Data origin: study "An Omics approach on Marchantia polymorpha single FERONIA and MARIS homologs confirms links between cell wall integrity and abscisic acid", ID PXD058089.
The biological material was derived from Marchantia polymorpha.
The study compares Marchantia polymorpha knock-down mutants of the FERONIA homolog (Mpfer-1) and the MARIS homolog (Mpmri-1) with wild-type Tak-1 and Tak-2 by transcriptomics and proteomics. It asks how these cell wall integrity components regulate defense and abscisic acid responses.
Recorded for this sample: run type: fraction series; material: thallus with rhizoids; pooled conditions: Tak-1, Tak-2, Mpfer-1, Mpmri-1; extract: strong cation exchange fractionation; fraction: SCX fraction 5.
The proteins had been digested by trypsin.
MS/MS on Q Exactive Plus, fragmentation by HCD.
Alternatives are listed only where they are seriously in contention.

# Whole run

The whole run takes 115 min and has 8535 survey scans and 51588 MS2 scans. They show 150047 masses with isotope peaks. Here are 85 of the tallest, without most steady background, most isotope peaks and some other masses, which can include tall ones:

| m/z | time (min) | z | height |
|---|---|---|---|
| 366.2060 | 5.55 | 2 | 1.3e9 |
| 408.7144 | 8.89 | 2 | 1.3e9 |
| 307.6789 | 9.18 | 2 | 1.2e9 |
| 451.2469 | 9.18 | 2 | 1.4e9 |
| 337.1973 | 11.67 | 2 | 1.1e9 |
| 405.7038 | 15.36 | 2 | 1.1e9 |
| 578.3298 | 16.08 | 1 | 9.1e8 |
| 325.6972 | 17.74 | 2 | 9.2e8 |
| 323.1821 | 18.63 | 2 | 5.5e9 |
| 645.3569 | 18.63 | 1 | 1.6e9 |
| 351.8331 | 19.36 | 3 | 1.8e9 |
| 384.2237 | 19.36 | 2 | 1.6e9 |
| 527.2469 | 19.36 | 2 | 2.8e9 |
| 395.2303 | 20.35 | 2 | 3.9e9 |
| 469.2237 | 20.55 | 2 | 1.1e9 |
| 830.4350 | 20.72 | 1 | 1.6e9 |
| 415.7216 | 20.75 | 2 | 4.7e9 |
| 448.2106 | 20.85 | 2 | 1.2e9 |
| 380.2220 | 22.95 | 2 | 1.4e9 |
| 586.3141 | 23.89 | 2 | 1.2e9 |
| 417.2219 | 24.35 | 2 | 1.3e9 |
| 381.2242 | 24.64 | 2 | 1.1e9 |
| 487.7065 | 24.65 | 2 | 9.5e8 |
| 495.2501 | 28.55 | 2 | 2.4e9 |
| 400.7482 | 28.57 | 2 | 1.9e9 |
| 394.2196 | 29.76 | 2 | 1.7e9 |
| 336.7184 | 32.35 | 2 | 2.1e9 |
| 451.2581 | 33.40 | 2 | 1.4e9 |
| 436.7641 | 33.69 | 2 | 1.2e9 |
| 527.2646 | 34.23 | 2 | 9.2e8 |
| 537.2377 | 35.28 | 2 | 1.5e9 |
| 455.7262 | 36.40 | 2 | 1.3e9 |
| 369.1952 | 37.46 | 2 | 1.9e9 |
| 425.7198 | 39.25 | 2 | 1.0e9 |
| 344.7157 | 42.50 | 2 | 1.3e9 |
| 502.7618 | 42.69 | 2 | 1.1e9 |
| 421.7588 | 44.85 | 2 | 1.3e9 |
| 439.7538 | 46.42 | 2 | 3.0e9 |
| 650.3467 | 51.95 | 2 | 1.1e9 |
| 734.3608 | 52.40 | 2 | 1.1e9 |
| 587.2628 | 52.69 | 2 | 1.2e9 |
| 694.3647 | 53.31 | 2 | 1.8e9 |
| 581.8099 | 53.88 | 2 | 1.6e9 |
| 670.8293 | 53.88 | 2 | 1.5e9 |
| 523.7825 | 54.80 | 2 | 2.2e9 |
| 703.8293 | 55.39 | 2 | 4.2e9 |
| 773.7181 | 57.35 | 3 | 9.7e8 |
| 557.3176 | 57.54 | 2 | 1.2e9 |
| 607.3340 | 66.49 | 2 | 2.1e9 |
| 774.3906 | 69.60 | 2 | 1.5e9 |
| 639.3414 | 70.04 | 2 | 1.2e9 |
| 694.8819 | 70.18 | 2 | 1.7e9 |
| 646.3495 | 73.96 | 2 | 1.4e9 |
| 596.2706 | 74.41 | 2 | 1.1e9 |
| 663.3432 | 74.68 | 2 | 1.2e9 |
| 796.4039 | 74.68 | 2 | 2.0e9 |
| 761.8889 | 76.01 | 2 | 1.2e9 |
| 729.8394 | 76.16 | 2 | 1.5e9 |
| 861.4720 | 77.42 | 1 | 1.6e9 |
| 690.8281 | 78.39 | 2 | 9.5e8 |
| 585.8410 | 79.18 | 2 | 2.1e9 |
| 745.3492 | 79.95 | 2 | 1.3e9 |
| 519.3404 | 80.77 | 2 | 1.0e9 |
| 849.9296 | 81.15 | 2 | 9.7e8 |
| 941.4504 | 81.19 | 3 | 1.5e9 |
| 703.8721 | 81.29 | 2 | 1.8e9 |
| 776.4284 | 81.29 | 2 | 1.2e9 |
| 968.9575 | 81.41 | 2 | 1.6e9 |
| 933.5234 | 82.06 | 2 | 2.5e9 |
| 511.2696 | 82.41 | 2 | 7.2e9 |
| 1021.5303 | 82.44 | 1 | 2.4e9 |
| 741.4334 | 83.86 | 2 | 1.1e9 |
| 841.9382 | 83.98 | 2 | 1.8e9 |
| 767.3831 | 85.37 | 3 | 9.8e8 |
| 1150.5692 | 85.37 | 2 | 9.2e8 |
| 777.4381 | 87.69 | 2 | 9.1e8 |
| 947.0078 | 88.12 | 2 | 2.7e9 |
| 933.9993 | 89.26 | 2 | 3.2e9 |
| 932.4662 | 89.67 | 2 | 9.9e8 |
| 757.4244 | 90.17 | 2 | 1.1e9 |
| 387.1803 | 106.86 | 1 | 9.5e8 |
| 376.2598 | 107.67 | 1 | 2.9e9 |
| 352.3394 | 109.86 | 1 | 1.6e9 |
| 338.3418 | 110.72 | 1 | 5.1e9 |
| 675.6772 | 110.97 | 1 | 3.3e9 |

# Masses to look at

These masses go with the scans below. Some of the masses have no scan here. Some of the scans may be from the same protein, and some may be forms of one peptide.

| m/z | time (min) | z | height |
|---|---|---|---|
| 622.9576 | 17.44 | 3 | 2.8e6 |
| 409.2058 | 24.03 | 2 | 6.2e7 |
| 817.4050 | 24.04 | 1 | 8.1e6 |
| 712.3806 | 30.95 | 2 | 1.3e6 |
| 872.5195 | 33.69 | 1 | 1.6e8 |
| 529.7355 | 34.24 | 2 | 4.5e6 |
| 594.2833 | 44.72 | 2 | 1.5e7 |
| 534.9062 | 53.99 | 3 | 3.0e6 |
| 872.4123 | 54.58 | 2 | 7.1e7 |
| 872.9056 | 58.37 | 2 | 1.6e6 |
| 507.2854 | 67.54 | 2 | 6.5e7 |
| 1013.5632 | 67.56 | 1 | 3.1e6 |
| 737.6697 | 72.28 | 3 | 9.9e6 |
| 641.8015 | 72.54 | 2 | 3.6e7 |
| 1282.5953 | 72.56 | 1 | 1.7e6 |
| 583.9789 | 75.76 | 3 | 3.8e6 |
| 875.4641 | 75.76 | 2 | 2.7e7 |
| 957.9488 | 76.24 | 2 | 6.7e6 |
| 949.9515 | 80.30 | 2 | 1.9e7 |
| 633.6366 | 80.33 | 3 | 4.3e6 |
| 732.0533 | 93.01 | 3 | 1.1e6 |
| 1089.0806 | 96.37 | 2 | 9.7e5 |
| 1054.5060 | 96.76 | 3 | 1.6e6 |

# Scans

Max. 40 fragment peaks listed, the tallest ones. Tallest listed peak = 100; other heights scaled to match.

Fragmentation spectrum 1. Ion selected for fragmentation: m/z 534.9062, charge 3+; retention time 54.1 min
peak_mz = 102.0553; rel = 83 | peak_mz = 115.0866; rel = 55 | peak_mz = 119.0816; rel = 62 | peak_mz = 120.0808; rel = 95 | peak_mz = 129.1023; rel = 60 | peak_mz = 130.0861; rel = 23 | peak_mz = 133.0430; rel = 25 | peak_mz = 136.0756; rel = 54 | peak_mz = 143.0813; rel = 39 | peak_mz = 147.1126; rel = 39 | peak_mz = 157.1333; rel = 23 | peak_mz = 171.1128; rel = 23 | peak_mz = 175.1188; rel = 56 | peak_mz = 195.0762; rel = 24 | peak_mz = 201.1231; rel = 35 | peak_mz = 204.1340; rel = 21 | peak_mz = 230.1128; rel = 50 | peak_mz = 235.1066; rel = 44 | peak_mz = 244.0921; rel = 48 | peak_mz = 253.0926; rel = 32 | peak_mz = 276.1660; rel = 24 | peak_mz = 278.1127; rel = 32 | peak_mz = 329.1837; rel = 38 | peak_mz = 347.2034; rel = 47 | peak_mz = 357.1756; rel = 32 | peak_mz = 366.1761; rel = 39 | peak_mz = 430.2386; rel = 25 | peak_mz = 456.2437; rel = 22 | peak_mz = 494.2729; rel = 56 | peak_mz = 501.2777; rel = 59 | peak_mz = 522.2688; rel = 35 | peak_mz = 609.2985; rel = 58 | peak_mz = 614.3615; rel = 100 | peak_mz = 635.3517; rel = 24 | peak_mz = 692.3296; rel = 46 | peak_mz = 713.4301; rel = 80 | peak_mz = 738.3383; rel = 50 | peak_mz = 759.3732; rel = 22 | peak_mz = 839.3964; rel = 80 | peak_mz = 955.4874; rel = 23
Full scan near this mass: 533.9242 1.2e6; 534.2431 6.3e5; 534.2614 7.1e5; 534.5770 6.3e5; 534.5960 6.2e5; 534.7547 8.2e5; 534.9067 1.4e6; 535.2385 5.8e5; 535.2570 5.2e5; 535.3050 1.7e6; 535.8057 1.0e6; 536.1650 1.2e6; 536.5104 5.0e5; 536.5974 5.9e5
Call: N(deam)HLPGESEEDFATR (confident)
What each peak is: 120.0808 -> imm F; 102.0553 -> imm E; 609.2985 -> y5; 494.2729 -> y4; 175.1188 -> y1; 738.3383 -> y6; 347.2034 -> y3; 366.1761 -> b3; 253.0926 -> b2; 276.1660 -> y2

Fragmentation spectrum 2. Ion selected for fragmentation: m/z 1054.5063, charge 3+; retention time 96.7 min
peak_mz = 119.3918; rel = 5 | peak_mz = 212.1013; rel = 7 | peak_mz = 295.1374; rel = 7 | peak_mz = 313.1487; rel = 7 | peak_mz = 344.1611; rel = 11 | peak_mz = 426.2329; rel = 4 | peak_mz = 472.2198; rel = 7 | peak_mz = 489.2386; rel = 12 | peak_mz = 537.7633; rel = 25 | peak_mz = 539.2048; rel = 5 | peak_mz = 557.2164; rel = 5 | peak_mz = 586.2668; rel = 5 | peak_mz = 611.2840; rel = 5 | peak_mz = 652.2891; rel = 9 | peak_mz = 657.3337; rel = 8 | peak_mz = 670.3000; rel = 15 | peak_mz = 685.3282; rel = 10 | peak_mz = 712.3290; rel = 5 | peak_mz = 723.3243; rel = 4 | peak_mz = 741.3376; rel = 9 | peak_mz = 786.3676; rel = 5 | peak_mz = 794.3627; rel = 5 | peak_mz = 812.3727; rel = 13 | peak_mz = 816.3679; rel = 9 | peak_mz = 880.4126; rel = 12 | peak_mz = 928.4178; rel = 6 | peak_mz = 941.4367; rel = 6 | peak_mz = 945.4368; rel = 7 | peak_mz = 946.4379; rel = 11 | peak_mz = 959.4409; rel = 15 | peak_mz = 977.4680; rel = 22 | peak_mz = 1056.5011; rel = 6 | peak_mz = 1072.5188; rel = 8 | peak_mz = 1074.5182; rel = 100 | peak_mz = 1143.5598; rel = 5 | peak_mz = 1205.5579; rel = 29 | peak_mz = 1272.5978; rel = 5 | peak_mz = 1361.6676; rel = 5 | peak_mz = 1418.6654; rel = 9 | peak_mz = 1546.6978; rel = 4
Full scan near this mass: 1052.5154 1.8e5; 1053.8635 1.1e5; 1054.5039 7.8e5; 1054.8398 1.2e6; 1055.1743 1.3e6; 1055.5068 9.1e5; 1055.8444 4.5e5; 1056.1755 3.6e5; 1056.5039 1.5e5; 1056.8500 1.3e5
Call: EDPNTIAAFIAEPVM(ox)GAGGVMPPPATYWDK (confident)
What each peak is: 1074.5182 -> y9; 1205.5579 -> y10; 537.7633 -> y9++; 977.4680 -> y8; 959.4409 -> b9; 670.3000 -> b6; 812.3727 -> b8; 880.4126 -> y7; 489.2386 -> y8++; 344.1611 -> int(PVM(ox)); 741.3376 -> b7; 652.2891 -> b6-H2O; 1418.6654 -> y13; 1072.5188 -> b10; 295.1374 -> int(PNT-H2O); 945.4368 -> y18++; 313.1487 -> int(PNT); 212.1013 -> int(PN); 472.2198 -> int(PVM(ox)GA); 1056.5011 -> y9-H2O; 941.4367 -> b9-H2O; 794.3627 -> b8-H2O; 1143.5598 -> b11; 1272.5978 -> b12; 611.2840 -> y4; 539.2048 -> b5-H2O; 712.3290 -> y5; 557.2164 -> b5; 723.3243 -> b7-H2O; 426.2329 -> int(PNTI)

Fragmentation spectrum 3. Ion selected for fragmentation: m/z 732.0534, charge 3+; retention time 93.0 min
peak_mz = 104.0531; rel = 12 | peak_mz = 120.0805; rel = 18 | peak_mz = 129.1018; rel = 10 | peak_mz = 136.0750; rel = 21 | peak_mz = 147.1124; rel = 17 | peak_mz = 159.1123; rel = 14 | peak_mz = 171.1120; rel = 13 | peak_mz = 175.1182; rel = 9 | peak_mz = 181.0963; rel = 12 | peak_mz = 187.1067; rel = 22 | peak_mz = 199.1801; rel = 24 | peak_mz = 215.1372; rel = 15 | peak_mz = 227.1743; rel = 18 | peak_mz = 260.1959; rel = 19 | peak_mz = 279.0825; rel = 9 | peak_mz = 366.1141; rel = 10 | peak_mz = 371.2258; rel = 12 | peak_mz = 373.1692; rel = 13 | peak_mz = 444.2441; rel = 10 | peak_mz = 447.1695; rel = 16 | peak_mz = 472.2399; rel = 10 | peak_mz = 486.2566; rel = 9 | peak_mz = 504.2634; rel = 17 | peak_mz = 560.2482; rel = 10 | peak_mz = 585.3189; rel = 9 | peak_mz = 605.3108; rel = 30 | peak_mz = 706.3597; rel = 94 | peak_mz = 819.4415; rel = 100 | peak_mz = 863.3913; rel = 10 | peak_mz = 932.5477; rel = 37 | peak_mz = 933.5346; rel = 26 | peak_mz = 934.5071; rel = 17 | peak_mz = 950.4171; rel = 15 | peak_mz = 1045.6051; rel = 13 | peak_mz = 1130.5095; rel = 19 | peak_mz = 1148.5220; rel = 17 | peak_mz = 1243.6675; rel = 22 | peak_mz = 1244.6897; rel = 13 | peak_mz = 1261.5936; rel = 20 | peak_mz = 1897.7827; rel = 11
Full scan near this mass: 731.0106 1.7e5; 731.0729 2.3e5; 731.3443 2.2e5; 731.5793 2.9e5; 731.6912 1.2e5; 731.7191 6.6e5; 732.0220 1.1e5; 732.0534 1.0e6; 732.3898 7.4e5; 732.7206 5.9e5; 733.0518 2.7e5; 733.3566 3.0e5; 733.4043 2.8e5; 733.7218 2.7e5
Call: VSGDIIMM(ox)SPTLIITTDELK picked at isotope +1 (likely) / VSGDIIM(ox)MSPTLIITTDELK picked at isotope +1 (unlikely)
These differ only in where the modification sits.
What each peak is for the leading candidate: 819.4415 -> y7; 706.3597 -> y6; 605.3108 -> y5; 199.1801 -> int(II-CO); 187.1067 -> b2; 1261.5936 -> b12; 260.1959 -> y2; 1130.5095 -> b11-H2O; 227.1743 -> int(II); 504.2634 -> y4; 147.1124 -> y1; 1148.5220 -> b11; 447.1695 -> int(TTDE); 950.4171 -> b9; 215.1372 -> int(TL); 159.1123 -> a2; 1045.6051 -> y9; 373.1692 -> int(SGDI); 104.0531 -> imm M; 371.2258 -> y3-H2O; 472.2399 -> b5; 863.3913 -> b8; 129.1018 -> y1-H2O; 366.1141 -> int(MM(ox)S); 444.2441 -> a5; 585.3189 -> b6; 486.2566 -> y4-H2O; 279.0825 -> int(MM(ox))

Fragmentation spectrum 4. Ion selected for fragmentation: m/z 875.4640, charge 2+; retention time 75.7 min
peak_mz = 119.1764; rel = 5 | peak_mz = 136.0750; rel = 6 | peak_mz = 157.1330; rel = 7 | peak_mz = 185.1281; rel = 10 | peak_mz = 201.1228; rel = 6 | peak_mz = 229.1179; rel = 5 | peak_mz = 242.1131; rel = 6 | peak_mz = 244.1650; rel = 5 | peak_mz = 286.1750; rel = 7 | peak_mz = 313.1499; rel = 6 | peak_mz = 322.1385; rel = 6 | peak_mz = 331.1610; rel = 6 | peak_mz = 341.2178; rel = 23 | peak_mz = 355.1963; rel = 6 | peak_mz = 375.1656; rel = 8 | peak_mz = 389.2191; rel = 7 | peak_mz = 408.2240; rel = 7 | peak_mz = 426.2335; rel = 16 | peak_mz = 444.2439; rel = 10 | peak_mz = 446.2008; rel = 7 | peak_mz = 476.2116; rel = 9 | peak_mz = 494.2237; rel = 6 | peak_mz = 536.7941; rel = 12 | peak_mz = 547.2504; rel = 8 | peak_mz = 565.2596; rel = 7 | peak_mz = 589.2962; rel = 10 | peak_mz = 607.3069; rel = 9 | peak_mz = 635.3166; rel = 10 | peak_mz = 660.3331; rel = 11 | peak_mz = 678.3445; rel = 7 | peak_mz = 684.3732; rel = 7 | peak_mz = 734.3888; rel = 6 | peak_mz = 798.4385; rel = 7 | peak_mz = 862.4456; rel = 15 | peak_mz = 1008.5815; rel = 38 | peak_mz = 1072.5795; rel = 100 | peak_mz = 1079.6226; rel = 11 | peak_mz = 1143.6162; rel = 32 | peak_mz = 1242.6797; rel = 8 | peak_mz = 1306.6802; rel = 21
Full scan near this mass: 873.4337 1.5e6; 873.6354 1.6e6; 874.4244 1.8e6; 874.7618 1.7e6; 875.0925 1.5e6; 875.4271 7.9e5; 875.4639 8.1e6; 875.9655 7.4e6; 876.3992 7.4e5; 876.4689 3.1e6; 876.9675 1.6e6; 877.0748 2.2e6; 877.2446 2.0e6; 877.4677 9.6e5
Call: ALTSAYAPLGAVM(ox)VNQK (confident)
What each peak is: 1072.5795 -> y10; 1008.5815 -> y10-CH4SO; 1143.6162 -> y11; 341.2178 -> int(LGAV); 1306.6802 -> y12; 426.2335 -> b5-H2O; 862.4456 -> y8; 536.7941 -> y10++; 660.3331 -> b7-H2O; 1079.6226 -> y11-CH4SO; 444.2439 -> b5; 589.2962 -> b6-H2O; 185.1281 -> b2; 635.3166 -> y5; 607.3069 -> b6; 1242.6797 -> y12-CH4SO; 286.1750 -> b3; 678.3445 -> b7; 157.1330 -> a2; 136.0750 -> imm Y; 355.1963 -> b4-H2O; 322.1385 -> int(SAY); 734.3888 -> y6

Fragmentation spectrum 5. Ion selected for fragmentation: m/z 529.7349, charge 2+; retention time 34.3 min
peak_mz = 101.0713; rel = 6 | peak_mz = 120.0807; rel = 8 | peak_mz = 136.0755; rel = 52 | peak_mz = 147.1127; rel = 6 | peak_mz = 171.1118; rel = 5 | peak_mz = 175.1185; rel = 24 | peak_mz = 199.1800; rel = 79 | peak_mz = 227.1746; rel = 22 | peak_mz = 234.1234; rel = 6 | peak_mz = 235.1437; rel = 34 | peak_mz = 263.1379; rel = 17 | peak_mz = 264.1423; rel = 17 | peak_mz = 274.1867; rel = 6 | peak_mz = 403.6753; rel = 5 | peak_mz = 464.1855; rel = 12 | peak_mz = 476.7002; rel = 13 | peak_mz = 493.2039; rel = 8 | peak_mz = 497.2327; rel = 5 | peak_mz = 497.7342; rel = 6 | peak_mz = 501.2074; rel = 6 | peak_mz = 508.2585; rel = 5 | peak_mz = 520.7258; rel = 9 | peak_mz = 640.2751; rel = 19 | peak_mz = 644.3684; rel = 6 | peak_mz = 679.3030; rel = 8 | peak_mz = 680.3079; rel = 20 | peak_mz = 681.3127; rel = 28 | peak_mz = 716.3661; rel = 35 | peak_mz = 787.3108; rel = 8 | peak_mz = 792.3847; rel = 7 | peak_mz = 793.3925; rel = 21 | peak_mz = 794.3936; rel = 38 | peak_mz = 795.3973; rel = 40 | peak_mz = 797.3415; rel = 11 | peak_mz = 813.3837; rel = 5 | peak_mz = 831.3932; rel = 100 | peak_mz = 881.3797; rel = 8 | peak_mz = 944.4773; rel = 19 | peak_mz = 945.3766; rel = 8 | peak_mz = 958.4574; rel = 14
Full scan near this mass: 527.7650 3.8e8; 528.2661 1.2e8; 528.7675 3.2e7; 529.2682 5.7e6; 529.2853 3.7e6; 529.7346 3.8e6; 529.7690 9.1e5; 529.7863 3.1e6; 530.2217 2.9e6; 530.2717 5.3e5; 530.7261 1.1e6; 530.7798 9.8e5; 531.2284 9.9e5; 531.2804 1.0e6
Call: LGTM(ox)FGC(cam)EK (probable)
What each peak is: 640.2751 -> y5; 464.1855 -> y8-H2O++; 520.7258 -> p-H2O++; 881.3797 -> y8-CH4SO; 120.0807 -> imm F; 945.3766 -> y8; 787.3108 -> y6; 493.2039 -> y4; 147.1127 -> y1; 497.7342 -> p-CH4SO++; 171.1118 -> b2

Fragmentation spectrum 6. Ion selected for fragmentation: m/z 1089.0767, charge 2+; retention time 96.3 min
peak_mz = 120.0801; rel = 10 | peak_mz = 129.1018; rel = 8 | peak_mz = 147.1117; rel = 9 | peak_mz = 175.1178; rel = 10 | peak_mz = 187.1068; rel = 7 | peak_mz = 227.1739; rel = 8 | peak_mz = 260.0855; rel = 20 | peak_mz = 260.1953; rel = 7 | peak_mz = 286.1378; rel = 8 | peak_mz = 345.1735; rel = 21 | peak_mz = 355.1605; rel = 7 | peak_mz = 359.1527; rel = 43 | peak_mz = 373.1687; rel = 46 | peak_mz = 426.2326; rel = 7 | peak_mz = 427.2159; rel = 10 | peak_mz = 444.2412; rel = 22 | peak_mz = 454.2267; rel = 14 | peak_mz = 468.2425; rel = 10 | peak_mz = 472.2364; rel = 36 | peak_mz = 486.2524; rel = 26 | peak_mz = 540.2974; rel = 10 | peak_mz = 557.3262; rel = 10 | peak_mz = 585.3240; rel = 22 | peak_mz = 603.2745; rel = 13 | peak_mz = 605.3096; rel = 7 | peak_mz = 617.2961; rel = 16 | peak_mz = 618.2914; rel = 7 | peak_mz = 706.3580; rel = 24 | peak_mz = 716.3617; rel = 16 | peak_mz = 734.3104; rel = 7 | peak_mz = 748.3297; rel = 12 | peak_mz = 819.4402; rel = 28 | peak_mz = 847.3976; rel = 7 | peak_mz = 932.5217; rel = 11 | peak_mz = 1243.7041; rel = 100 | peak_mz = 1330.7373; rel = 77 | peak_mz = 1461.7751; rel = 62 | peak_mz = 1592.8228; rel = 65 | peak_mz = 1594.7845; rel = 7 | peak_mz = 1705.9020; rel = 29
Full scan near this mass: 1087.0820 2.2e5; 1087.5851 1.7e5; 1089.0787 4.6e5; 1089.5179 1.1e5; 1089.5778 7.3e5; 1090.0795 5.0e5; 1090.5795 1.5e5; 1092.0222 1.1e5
Call: VSGDIIMMSPTLIITTDELK (confident)
What each peak is: 1243.7041 -> y11; 1330.7373 -> y12; 1592.8228 -> y14; 1461.7751 -> y13; 373.1687 -> int(SGDI); 359.1527 -> b4; 472.2364 -> b5; 1705.9020 -> y15; 819.4402 -> y7; 486.2524 -> y4-H2O; 706.3580 -> y6; 585.3240 -> b6; 444.2412 -> a5; 260.0855 -> int(SGD); 716.3617 -> b7; 454.2267 -> b5-H2O; 932.5217 -> y8; 557.3262 -> a6; 147.1117 -> y1; 129.1018 -> y1-H2O; 227.1739 -> int(II); 286.1378 -> int(GDI); 847.3976 -> b8; 260.1953 -> y2; 187.1068 -> b2; 605.3096 -> y5

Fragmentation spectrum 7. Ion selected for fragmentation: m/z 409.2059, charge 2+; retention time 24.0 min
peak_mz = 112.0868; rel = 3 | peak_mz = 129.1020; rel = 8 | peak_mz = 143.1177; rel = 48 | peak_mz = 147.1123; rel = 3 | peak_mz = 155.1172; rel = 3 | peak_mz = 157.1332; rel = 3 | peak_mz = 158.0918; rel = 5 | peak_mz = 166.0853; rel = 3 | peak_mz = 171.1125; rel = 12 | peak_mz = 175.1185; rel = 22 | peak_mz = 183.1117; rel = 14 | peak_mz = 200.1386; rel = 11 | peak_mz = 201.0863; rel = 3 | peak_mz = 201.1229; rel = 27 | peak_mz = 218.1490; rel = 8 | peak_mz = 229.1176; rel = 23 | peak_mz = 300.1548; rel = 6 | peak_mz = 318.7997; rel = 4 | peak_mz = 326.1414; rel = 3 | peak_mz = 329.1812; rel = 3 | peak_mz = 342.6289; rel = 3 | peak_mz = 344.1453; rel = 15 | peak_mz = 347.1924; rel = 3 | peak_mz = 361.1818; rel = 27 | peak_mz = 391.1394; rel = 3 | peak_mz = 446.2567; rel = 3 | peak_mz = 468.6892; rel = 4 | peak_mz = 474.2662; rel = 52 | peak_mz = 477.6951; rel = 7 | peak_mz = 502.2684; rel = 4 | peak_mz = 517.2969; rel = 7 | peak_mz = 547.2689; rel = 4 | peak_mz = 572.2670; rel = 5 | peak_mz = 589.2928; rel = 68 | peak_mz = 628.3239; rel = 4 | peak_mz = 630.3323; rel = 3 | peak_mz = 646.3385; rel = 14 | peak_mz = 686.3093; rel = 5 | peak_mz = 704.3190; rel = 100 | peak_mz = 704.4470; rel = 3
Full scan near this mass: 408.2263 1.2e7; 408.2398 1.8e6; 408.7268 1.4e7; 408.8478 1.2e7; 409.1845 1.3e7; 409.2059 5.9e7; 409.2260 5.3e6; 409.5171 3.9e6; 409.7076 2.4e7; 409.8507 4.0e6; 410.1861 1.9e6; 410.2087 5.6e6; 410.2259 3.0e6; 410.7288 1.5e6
Call: IDDLGER (confident)
What each peak is: 704.3190 -> y6; 589.2928 -> y5; 474.2662 -> y4; 143.1177 -> int(LG-CO); 361.1818 -> y3; 201.1229 -> a2; 229.1176 -> b2; 175.1185 -> y1; 344.1453 -> b3; 171.1125 -> int(LG); 300.1548 -> int(LGE); 686.3093 -> y6-H2O; 158.0918 -> y1-NH3; 572.2670 -> y5-NH3; 112.0868 -> imm R-NH3

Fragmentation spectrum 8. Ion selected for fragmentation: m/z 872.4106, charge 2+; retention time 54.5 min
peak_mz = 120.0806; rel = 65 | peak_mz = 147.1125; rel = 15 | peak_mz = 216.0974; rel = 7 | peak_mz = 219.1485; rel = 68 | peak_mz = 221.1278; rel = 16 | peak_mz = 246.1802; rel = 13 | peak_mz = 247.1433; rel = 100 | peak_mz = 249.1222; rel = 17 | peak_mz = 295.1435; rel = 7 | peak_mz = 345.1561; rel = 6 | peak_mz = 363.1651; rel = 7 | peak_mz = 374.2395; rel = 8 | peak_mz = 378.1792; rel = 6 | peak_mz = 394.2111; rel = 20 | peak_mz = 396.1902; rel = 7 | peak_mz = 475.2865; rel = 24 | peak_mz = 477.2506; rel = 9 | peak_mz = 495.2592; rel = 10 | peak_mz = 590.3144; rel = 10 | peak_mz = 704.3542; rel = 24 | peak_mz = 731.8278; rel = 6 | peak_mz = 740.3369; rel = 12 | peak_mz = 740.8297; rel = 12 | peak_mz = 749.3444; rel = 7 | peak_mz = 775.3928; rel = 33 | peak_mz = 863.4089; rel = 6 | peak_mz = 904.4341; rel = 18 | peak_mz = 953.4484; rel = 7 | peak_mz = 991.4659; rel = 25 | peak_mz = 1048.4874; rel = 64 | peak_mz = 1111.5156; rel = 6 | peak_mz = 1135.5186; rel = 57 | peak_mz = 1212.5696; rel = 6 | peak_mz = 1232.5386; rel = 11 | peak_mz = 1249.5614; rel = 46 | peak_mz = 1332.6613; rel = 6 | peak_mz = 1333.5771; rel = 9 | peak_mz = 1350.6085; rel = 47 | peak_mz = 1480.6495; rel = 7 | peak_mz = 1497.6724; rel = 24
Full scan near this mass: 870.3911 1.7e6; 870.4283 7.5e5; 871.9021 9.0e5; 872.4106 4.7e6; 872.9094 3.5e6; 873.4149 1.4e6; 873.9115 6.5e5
Call: VFFTNSGSEANDTQVK (confident)
What each peak is: 247.1433 -> b2; 219.1485 -> a2; 120.0806 -> imm F; 1048.4874 -> y10; 1135.5186 -> y11; 1350.6085 -> y13; 1249.5614 -> y12; 775.3928 -> y7; 991.4659 -> y9; 704.3542 -> y6; 475.2865 -> y4; 1497.6724 -> y14; 394.2111 -> b3; 904.4341 -> y8; 249.1222 -> int(FT); 221.1278 -> int(FT-CO); 147.1125 -> y1; 246.1802 -> y2; 740.3369 -> y14-H2O++; 740.8297 -> y14-NH3++; 1232.5386 -> y12-NH3; 495.2592 -> b4; 590.3144 -> y5; 477.2506 -> b4-H2O; 1333.5771 -> y13-NH3; 374.2395 -> y3; 295.1435 -> int(FF); 363.1651 -> int(FTN); 216.0974 -> int(TN); 749.3444 -> y14++; 396.1902 -> int(FFT); 345.1561 -> int(FTN-H2O); 863.4089 -> p-H2O++; 378.1792 -> int(FFT-H2O)

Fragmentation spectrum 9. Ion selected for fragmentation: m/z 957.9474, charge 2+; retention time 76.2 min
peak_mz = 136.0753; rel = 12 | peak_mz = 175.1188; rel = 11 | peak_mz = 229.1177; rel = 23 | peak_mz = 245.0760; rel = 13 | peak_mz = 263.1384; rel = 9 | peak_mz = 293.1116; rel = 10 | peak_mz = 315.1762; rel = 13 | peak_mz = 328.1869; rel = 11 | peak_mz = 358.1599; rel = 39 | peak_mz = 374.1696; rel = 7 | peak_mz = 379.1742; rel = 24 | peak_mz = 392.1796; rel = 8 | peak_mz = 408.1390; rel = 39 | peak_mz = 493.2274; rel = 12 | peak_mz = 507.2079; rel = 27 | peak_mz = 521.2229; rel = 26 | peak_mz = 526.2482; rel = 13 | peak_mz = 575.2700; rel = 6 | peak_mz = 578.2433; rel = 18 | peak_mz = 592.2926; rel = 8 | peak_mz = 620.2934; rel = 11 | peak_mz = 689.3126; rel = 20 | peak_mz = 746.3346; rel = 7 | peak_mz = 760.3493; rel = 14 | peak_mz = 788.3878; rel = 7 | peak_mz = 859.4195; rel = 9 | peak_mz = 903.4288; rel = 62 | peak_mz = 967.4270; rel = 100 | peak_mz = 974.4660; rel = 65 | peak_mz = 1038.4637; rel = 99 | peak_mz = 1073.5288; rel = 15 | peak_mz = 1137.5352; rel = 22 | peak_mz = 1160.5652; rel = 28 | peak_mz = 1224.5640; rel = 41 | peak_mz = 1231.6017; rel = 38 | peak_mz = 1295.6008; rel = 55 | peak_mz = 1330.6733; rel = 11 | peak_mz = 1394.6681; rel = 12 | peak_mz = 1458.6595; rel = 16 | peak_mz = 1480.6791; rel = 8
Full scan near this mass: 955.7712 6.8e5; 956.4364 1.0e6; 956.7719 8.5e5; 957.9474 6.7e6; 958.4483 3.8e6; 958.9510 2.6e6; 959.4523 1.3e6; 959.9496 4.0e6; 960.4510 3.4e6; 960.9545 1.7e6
Call: IDEYVASVAPTFQDGM(ox)R (confident)
What each peak is: 967.4270 -> y8; 1038.4637 -> y9; 974.4660 -> y9-CH4SO; 903.4288 -> y8-CH4SO; 1295.6008 -> y12; 1224.5640 -> y11; 408.1390 -> int(DEY); 358.1599 -> b3; 1231.6017 -> y12-CH4SO; 1160.5652 -> y11-CH4SO; 507.2079 -> int(DEYV); 521.2229 -> b4; 379.1742 -> y3; 229.1177 -> b2; 1137.5352 -> y10; 1073.5288 -> y10-CH4SO; 760.3493 -> b7-H2O; 315.1762 -> y3-CH4SO; 245.0760 -> int(DE); 1394.6681 -> y13; 493.2274 -> a4; 136.0753 -> imm Y; 620.2934 -> b5; 175.1188 -> y1; 1330.6733 -> y13-CH4SO; 293.1116 -> int(EY); 859.4195 -> b8-H2O; 263.1384 -> int(YV); 592.2926 -> a5; 392.1796 -> int(EYV); 374.1696 -> int(EYV-H2O)

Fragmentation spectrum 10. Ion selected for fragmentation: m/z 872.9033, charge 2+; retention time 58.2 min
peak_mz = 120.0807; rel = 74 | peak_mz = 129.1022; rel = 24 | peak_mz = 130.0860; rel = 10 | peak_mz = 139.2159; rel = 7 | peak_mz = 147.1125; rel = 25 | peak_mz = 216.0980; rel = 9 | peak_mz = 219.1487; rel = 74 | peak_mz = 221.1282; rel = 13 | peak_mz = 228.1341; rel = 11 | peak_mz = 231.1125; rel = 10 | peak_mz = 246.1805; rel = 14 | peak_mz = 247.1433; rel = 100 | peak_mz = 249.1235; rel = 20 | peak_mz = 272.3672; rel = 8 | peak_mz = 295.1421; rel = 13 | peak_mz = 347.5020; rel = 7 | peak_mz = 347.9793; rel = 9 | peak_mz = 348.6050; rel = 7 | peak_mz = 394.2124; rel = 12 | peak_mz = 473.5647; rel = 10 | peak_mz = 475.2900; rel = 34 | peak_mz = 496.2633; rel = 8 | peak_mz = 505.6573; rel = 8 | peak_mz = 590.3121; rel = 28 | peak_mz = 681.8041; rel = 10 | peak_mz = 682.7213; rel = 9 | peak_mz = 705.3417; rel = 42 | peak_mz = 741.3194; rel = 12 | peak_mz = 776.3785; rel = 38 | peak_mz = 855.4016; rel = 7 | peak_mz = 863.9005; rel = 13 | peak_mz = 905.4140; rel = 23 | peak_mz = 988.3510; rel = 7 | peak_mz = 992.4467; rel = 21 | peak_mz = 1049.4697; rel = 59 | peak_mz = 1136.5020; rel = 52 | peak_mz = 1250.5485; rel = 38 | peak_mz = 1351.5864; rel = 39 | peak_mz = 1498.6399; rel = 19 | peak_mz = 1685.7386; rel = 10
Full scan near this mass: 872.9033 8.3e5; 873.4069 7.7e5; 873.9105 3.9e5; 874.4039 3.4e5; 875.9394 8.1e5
Compared with scan 8, this peptide measures about 0.99 Da heavier. Shared peaks include that scan's b2, b3, y1, y2, y4 and y5. Shifted by that mass: that scan's y6 to 705.3417, y7 to 776.3785, y8 to 905.4140, y9 to 992.4467, y10 to 1049.4697.
Call: VFFTNSGSEAN(deam)DTQVK (confident)
What each peak is: 247.1433 -> b2; 120.0807 -> imm F; 219.1487 -> a2; 1049.4697 -> y10; 1136.5020 -> y11; 705.3417 -> y6; 1351.5864 -> y13; 776.3785 -> y7; 1250.5485 -> y12; 475.2900 -> y4; 590.3121 -> y5; 147.1125 -> y1; 129.1022 -> y1-H2O; 905.4140 -> y8; 992.4467 -> y9; 249.1235 -> int(FT); 1498.6399 -> y14; 246.1805 -> y2; 295.1421 -> int(FF); 221.1282 -> int(FT-CO); 863.9005 -> p-H2O++; 394.2124 -> b3; 741.3194 -> y14-NH3++; 228.1341 -> int(QV); 231.1125 -> int(FT-H2O); 130.0860 -> y1-NH3; 216.0980 -> int(TN)

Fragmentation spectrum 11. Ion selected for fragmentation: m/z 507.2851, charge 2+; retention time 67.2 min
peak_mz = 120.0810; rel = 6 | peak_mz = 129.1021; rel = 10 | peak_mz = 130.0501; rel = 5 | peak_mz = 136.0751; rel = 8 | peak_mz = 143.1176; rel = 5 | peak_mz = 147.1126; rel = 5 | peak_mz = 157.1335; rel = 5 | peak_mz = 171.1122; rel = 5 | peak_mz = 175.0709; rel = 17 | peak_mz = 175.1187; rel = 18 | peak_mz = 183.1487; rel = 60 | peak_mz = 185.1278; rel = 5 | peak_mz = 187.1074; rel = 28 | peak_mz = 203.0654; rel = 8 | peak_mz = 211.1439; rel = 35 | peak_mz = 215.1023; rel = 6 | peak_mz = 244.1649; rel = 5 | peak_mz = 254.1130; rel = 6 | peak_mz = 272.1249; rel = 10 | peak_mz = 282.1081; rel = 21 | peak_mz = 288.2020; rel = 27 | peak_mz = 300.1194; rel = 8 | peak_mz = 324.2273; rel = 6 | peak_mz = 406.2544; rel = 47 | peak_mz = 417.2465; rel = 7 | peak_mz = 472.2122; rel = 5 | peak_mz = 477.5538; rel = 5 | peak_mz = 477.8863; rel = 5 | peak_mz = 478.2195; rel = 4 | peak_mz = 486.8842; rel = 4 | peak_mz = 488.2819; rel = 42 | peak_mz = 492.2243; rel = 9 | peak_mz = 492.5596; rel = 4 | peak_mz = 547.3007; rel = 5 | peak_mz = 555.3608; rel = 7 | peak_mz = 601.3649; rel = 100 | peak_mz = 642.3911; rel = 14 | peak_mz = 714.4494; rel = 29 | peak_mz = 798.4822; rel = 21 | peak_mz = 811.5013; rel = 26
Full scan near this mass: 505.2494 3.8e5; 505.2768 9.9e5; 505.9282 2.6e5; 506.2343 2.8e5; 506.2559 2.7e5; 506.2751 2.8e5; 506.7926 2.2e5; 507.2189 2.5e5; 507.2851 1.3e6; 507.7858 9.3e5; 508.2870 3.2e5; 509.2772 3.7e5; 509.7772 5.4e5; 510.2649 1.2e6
Call: DSPIIAEIR (confident)
What each peak is: 601.3649 -> y5; 183.1487 -> int(PI-CO); 406.2544 -> y7++; 488.2819 -> y4; 211.1439 -> int(PI); 714.4494 -> y6; 288.2020 -> y2; 811.5013 -> y7; 282.1081 -> b3-H2O; 175.1187 -> y1; 175.0709 -> a2; 272.1249 -> a3; 203.0654 -> b2; 300.1194 -> b3; 417.2465 -> y3; 324.2273 -> int(PII); 157.1335 -> int(IA-CO); 185.1278 -> int(IA)

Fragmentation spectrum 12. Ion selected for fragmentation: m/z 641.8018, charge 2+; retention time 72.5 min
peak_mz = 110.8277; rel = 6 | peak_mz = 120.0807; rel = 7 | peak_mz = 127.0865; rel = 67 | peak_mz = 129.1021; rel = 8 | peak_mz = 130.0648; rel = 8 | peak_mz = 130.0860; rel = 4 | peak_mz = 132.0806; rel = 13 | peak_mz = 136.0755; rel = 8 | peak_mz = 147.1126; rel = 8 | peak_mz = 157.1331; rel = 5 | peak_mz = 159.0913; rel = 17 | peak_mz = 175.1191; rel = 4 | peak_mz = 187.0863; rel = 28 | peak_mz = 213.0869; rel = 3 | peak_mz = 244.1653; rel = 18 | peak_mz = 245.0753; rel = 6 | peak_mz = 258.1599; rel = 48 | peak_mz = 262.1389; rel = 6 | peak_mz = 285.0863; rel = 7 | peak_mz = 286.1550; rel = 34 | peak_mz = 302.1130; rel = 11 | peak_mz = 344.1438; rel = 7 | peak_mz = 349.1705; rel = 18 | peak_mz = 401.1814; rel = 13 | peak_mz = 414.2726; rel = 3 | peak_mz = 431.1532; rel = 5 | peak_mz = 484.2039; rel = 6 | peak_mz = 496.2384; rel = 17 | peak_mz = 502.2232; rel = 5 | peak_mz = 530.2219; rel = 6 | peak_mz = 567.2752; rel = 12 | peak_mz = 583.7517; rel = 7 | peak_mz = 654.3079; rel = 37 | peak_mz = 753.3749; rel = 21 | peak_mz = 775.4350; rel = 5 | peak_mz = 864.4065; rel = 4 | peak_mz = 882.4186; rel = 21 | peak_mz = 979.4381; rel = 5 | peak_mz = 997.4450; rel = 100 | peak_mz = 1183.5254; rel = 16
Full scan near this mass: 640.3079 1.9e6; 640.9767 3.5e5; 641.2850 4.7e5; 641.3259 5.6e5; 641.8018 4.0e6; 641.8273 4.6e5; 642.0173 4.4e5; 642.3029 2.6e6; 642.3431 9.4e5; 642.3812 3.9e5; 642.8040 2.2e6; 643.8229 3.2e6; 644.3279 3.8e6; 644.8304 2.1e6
Call: VWDEVSAFSDK (confident)
What each peak is: 997.4450 -> y9; 258.1599 -> a2; 654.3079 -> y6; 286.1550 -> b2; 882.4186 -> y8; 753.3749 -> y7; 349.1705 -> y3; 496.2384 -> y4; 159.0913 -> imm W; 1183.5254 -> y10; 401.1814 -> b3; 567.2752 -> y5; 302.1130 -> int(WD); 147.1126 -> y1; 129.1021 -> y1-H2O; 120.0807 -> imm F; 583.7517 -> y10-NH3++; 344.1438 -> int(DEV); 245.0753 -> int(DE); 262.1389 -> y2; 530.2219 -> b4; 431.1532 -> int(WDE); 979.4381 -> y9-H2O; 864.4065 -> y8-H2O; 130.0860 -> y1-NH3

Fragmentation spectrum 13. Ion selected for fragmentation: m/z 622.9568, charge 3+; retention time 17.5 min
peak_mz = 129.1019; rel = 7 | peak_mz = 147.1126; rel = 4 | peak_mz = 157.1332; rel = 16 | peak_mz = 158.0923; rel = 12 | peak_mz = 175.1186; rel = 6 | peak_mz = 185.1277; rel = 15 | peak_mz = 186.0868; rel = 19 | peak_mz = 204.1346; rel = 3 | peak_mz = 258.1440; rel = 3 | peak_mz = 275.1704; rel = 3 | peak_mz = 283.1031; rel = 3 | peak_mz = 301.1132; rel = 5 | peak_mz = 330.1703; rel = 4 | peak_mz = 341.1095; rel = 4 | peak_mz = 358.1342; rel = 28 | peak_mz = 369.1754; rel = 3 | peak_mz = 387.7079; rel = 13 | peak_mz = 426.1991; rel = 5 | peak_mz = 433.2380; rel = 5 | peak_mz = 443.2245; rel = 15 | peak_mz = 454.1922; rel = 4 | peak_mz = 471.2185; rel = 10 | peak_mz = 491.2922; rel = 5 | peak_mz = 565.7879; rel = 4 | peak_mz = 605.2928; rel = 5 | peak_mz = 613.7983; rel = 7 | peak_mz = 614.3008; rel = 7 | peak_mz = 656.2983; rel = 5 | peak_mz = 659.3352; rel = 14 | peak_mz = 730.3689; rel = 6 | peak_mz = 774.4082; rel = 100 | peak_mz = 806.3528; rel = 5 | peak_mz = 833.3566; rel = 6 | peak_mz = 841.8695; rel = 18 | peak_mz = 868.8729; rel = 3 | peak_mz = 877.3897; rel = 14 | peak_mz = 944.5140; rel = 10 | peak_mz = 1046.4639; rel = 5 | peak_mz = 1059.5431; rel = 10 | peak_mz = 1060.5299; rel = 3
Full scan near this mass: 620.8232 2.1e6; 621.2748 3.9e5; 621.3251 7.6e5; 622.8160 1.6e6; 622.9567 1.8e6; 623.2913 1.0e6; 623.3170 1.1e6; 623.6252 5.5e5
Call: IAANGEHQSNDAPESAGAK (confident)
What each peak is: 841.8695 -> y17++; 157.1332 -> a2; 185.1277 -> b2; 659.3352 -> y7; 877.3897 -> y18++; 471.2185 -> y10-H2O++; 129.1019 -> y1-H2O; 833.3566 -> y17-NH3++; 730.3689 -> y8; 656.2983 -> y13++; 806.3528 -> y16++; 301.1132 -> int(NGE); 1046.4639 -> y11; 433.2380 -> y5; 147.1126 -> y1; 330.1703 -> y7++; 283.1031 -> int(NGE-H2O); 258.1440 -> y3-NH3; 868.8729 -> y18-NH3++; 275.1704 -> y3

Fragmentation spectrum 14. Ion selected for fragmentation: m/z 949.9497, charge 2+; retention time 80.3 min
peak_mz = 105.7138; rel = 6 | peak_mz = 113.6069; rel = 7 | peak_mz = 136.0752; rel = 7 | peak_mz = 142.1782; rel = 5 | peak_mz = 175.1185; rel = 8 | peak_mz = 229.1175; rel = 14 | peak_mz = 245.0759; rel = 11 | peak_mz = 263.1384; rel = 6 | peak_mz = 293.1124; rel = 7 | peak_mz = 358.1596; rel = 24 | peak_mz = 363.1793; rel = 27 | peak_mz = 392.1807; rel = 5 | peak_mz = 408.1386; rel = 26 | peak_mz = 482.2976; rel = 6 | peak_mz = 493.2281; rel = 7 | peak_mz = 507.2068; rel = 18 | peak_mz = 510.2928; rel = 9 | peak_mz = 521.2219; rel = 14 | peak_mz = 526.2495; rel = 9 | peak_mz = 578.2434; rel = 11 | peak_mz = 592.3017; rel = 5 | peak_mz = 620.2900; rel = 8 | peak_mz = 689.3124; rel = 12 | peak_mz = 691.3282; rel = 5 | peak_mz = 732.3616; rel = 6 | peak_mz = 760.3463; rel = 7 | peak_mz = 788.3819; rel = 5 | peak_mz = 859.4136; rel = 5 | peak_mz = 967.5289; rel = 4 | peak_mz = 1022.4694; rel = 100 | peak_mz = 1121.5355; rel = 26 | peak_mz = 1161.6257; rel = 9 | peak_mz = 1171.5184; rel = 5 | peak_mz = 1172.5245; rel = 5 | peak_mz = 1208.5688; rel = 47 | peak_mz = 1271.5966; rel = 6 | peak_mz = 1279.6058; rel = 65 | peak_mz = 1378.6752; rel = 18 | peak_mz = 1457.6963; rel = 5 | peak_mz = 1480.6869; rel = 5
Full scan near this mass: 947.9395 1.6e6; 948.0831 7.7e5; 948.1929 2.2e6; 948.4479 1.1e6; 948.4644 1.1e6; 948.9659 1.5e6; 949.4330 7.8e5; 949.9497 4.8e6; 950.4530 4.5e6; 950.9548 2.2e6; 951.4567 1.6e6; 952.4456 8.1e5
Against scan 9, this peptide measures about 16.00 Da lighter. Recurring here: that scan's b2, b3, b4, b5 and y1. Shifted by that mass: scan 9's y3 to 363.1793, y9 to 1022.4694, y10 to 1121.5355, y11 to 1208.5688, y12 to 1279.6058.
Call: IDEYVASVAPTFQDGMR (confident)
What each peak is: 1022.4694 -> y9; 1279.6058 -> y12; 1208.5688 -> y11; 363.1793 -> y3; 408.1386 -> int(DEY); 1121.5355 -> y10; 358.1596 -> b3; 507.2068 -> int(DEYV); 1378.6752 -> y13; 229.1175 -> b2; 521.2219 -> b4; 245.0759 -> int(DE); 175.1185 -> y1; 620.2900 -> b5; 493.2281 -> a4; 293.1124 -> int(EY); 760.3463 -> b7-H2O; 136.0752 -> imm Y; 263.1384 -> int(YV); 392.1807 -> int(EYV); 859.4136 -> b8-H2O; 691.3282 -> b6

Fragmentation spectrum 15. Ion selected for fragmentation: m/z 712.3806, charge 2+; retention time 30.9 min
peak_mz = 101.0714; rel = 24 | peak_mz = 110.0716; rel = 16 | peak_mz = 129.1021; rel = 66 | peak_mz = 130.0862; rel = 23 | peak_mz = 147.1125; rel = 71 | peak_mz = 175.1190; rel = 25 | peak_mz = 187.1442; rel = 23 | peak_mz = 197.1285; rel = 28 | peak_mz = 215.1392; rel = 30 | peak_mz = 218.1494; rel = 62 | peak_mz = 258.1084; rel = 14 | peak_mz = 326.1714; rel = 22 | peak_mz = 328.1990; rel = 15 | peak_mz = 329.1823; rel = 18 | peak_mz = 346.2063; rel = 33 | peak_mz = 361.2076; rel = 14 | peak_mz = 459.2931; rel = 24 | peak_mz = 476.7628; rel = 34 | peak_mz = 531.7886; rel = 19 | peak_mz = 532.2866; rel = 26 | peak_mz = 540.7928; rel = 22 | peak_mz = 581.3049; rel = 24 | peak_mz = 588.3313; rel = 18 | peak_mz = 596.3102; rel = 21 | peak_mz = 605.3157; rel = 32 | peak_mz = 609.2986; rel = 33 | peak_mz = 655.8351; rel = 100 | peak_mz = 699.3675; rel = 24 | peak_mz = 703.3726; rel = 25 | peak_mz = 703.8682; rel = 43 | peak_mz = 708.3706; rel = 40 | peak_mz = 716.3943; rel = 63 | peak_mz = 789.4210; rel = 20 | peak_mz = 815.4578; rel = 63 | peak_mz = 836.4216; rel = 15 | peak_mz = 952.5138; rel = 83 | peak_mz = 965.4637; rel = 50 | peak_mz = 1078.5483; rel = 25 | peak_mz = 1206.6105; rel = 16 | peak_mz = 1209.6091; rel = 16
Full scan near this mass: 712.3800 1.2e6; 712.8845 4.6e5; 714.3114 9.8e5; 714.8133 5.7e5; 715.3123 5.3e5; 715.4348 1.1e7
Call: ITEQHVQELQAK (confident)
What each peak is: 655.8351 -> y11++; 952.5138 -> y8; 147.1125 -> y1; 129.1021 -> y1-H2O; 815.4578 -> y7; 716.3943 -> y6; 218.1494 -> y2; 965.4637 -> b8; 703.8682 -> p-NH3++; 708.3706 -> b6; 476.7628 -> y8++; 346.2063 -> y3; 609.2986 -> b5; 605.3157 -> y10++; 215.1392 -> b2; 197.1285 -> b2-H2O; 532.2866 -> y9-NH3++; 1078.5483 -> b9; 703.3726 -> p-H2O++; 101.0714 -> imm Q; 459.2931 -> y4; 699.3675 -> y6-NH3; 581.3049 -> a5; 130.0862 -> y1-NH3; 187.1442 -> a2; 326.1714 -> b3-H2O; 540.7928 -> y9++; 596.3102 -> y10-H2O++; 531.7886 -> y9-H2O++; 588.3313 -> y5; 329.1823 -> y3-NH3; 110.0716 -> imm H; 1206.6105 -> b10; 1209.6091 -> y10; 328.1990 -> y3-H2O; 836.4216 -> b7; 258.1084 -> int(EQ)

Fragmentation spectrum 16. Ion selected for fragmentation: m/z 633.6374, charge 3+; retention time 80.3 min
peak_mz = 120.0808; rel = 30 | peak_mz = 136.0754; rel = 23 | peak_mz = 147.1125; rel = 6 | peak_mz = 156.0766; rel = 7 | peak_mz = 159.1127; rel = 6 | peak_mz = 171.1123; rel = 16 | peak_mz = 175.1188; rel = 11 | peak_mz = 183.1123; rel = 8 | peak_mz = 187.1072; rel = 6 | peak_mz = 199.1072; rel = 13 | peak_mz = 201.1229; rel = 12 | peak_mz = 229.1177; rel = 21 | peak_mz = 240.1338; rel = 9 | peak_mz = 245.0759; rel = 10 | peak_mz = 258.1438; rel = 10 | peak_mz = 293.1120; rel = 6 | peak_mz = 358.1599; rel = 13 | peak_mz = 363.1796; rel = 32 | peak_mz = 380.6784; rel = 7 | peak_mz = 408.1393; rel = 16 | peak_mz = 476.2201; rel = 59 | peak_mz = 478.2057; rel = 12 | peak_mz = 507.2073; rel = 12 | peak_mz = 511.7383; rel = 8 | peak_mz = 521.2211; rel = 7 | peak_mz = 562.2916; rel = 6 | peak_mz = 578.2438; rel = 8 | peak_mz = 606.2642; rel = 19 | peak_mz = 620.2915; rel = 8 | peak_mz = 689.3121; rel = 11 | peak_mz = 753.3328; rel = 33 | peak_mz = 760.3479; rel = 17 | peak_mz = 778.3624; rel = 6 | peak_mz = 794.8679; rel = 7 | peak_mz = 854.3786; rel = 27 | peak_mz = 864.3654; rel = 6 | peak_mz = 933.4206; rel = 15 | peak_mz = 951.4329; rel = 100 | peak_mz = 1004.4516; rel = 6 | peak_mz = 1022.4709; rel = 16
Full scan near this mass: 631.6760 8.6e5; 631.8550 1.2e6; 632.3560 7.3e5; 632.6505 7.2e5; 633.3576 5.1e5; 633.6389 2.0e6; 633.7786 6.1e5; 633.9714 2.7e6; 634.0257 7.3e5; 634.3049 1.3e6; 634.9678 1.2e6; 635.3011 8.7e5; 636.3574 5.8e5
Same neutral mass as scan 14, in a different charge state and at about the same time. Shared peaks include scan 14's b2, b3, b4, b5, y1, y3 and y9.
Call: IDEYVASVAPTFQDGMR (confident)
What each peak is: 951.4329 -> y8; 476.2201 -> y8++; 753.3328 -> y6; 363.1796 -> y3; 120.0808 -> imm F; 854.3786 -> y7; 136.0754 -> imm Y; 229.1177 -> b2; 606.2642 -> y5; 760.3479 -> b7-H2O; 408.1393 -> int(DEY); 1022.4709 -> y9; 171.1123 -> int(VA); 933.4206 -> y8-H2O; 199.1072 -> int(PT); 358.1599 -> b3; 507.2073 -> int(DEYV); 478.2057 -> y4; 201.1229 -> a2; 175.1188 -> y1; 245.0759 -> int(DE); 258.1438 -> int(VAS); 240.1338 -> int(VAS-H2O); 620.2915 -> b5; 511.7383 -> y9++; 521.2211 -> b4; 293.1120 -> int(EY); 1004.4516 -> y9-H2O; 187.1072 -> int(SV); 778.3624 -> b7; 159.1127 -> int(SV-CO)

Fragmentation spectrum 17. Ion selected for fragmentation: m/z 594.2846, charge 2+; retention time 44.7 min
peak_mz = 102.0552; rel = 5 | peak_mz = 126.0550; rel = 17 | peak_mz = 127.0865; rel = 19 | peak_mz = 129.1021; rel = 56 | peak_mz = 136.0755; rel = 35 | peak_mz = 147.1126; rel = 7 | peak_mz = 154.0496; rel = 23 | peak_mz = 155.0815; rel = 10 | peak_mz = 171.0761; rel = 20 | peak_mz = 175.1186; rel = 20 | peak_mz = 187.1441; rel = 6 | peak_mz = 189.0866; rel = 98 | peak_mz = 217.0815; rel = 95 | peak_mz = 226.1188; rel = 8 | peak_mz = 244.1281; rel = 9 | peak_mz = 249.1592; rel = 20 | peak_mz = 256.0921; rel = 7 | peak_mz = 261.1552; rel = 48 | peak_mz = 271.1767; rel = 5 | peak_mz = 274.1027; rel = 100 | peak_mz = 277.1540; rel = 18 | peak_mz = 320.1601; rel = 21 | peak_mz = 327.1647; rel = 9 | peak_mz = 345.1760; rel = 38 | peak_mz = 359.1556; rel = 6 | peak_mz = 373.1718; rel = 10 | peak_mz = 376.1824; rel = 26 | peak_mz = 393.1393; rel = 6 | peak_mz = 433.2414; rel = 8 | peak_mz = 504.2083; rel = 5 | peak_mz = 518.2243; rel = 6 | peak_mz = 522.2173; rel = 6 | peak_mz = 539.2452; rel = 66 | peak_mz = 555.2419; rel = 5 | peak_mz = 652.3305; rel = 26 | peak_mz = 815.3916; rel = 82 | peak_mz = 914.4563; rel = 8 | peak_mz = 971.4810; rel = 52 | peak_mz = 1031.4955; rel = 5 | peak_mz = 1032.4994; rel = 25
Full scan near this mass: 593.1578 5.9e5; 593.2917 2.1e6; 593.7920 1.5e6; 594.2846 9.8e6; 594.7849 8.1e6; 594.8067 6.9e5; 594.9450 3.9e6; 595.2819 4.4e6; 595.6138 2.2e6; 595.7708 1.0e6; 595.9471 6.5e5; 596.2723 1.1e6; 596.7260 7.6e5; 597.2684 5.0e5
Call: SEGVYIYDNK (confident)
What each peak is: 274.1027 -> b3; 189.0866 -> a2; 217.0815 -> b2; 815.3916 -> y6; 539.2452 -> y4; 129.1021 -> y1-H2O; 971.4810 -> y8; 261.1552 -> y2; 345.1760 -> a4; 136.0755 -> imm Y; 376.1824 -> y3; 652.3305 -> y5; 320.1601 -> int(GVY); 249.1592 -> int(YI-CO); 277.1540 -> int(YI); 373.1718 -> b4; 244.1281 -> y2-NH3; 433.2414 -> int(GVYI); 914.4563 -> y7; 256.0921 -> b3-H2O; 147.1126 -> y1; 522.2173 -> y4-NH3; 359.1556 -> y3-NH3; 518.2243 -> b5-H2O; 393.1393 -> int(YDN); 102.0552 -> imm E; 555.2419 -> int(YIYD)

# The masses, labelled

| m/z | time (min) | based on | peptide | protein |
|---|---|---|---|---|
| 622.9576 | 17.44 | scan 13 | IAANGEHQSNDAPESAGAK | Uncharacterized protein (A0AAF6B364) |
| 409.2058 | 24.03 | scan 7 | IDDLGER | Uncharacterized protein (A0AAF6B364) |
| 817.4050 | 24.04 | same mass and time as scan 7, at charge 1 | IDDLGER | Uncharacterized protein (A0AAF6B364) |
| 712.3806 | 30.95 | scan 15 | ITEQHVQELQAK | Uncharacterized protein (A0AAF6B364) |
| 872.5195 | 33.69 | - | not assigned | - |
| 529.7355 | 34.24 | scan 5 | LGTM(ox)FGC(cam)EK | Uncharacterized protein (A0AAF6B364) |
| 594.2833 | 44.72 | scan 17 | SEGVYIYDNK | Uncharacterized protein (A0AAF6B364) |
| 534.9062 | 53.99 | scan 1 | N(deam)HLPGESEEDFATR | Uncharacterized protein (A0AAF6B364) |
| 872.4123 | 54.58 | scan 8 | VFFTNSGSEANDTQVK | Uncharacterized protein (A0AAF6B364) |
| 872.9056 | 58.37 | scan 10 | VFFTNSGSEAN(deam)DTQVK | Uncharacterized protein (A0AAF6B364) |
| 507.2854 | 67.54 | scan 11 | DSPIIAEIR | Uncharacterized protein (A0AAF6B364) |
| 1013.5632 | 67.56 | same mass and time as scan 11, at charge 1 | DSPIIAEIR | Uncharacterized protein (A0AAF6B364) |
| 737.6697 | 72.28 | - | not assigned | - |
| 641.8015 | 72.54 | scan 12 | VWDEVSAFSDK | Uncharacterized protein (A0AAF6B364) |
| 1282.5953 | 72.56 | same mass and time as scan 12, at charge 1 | VWDEVSAFSDK | Uncharacterized protein (A0AAF6B364) |
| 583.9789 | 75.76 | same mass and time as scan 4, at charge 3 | ALTSAYAPLGAVM(ox)VNQK | Uncharacterized protein (A0AAF6B364) |
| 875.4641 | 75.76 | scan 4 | ALTSAYAPLGAVM(ox)VNQK | Uncharacterized protein (A0AAF6B364) |
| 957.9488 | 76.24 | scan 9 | IDEYVASVAPTFQDGM(ox)R | Uncharacterized protein (A0AAF6B364) |
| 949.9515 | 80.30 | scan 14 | IDEYVASVAPTFQDGMR | Uncharacterized protein (A0AAF6B364) |
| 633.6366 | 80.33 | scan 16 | IDEYVASVAPTFQDGMR | Uncharacterized protein (A0AAF6B364) |
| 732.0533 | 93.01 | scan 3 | VSGDIIMM(ox)SPTLIITTDELK picked at isotope +1 (site uncertain) | Uncharacterized protein (A0AAF6B364) |
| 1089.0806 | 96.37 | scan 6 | VSGDIIMMSPTLIITTDELK | Uncharacterized protein (A0AAF6B364) |
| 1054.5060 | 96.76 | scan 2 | EDPNTIAAFIAEPVM(ox)GAGGVMPPPATYWDK | Uncharacterized protein (A0AAF6B364) |

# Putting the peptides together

- Scans 1, 2, 3, 4, 5, 6, 7, 8, 9, 10, 11, 12, 13, 14, 15, 16 and 17: 13 peptides of Uncharacterized protein (Mp_3g21250, A0AAF6B364). These scans cover residues 35-41, 47-65, 105-114, 181-196, 260-273, 285-314, 338-346, 359-386, 418-434, 438-446, 488-507 and 519-530 of its 531 residues.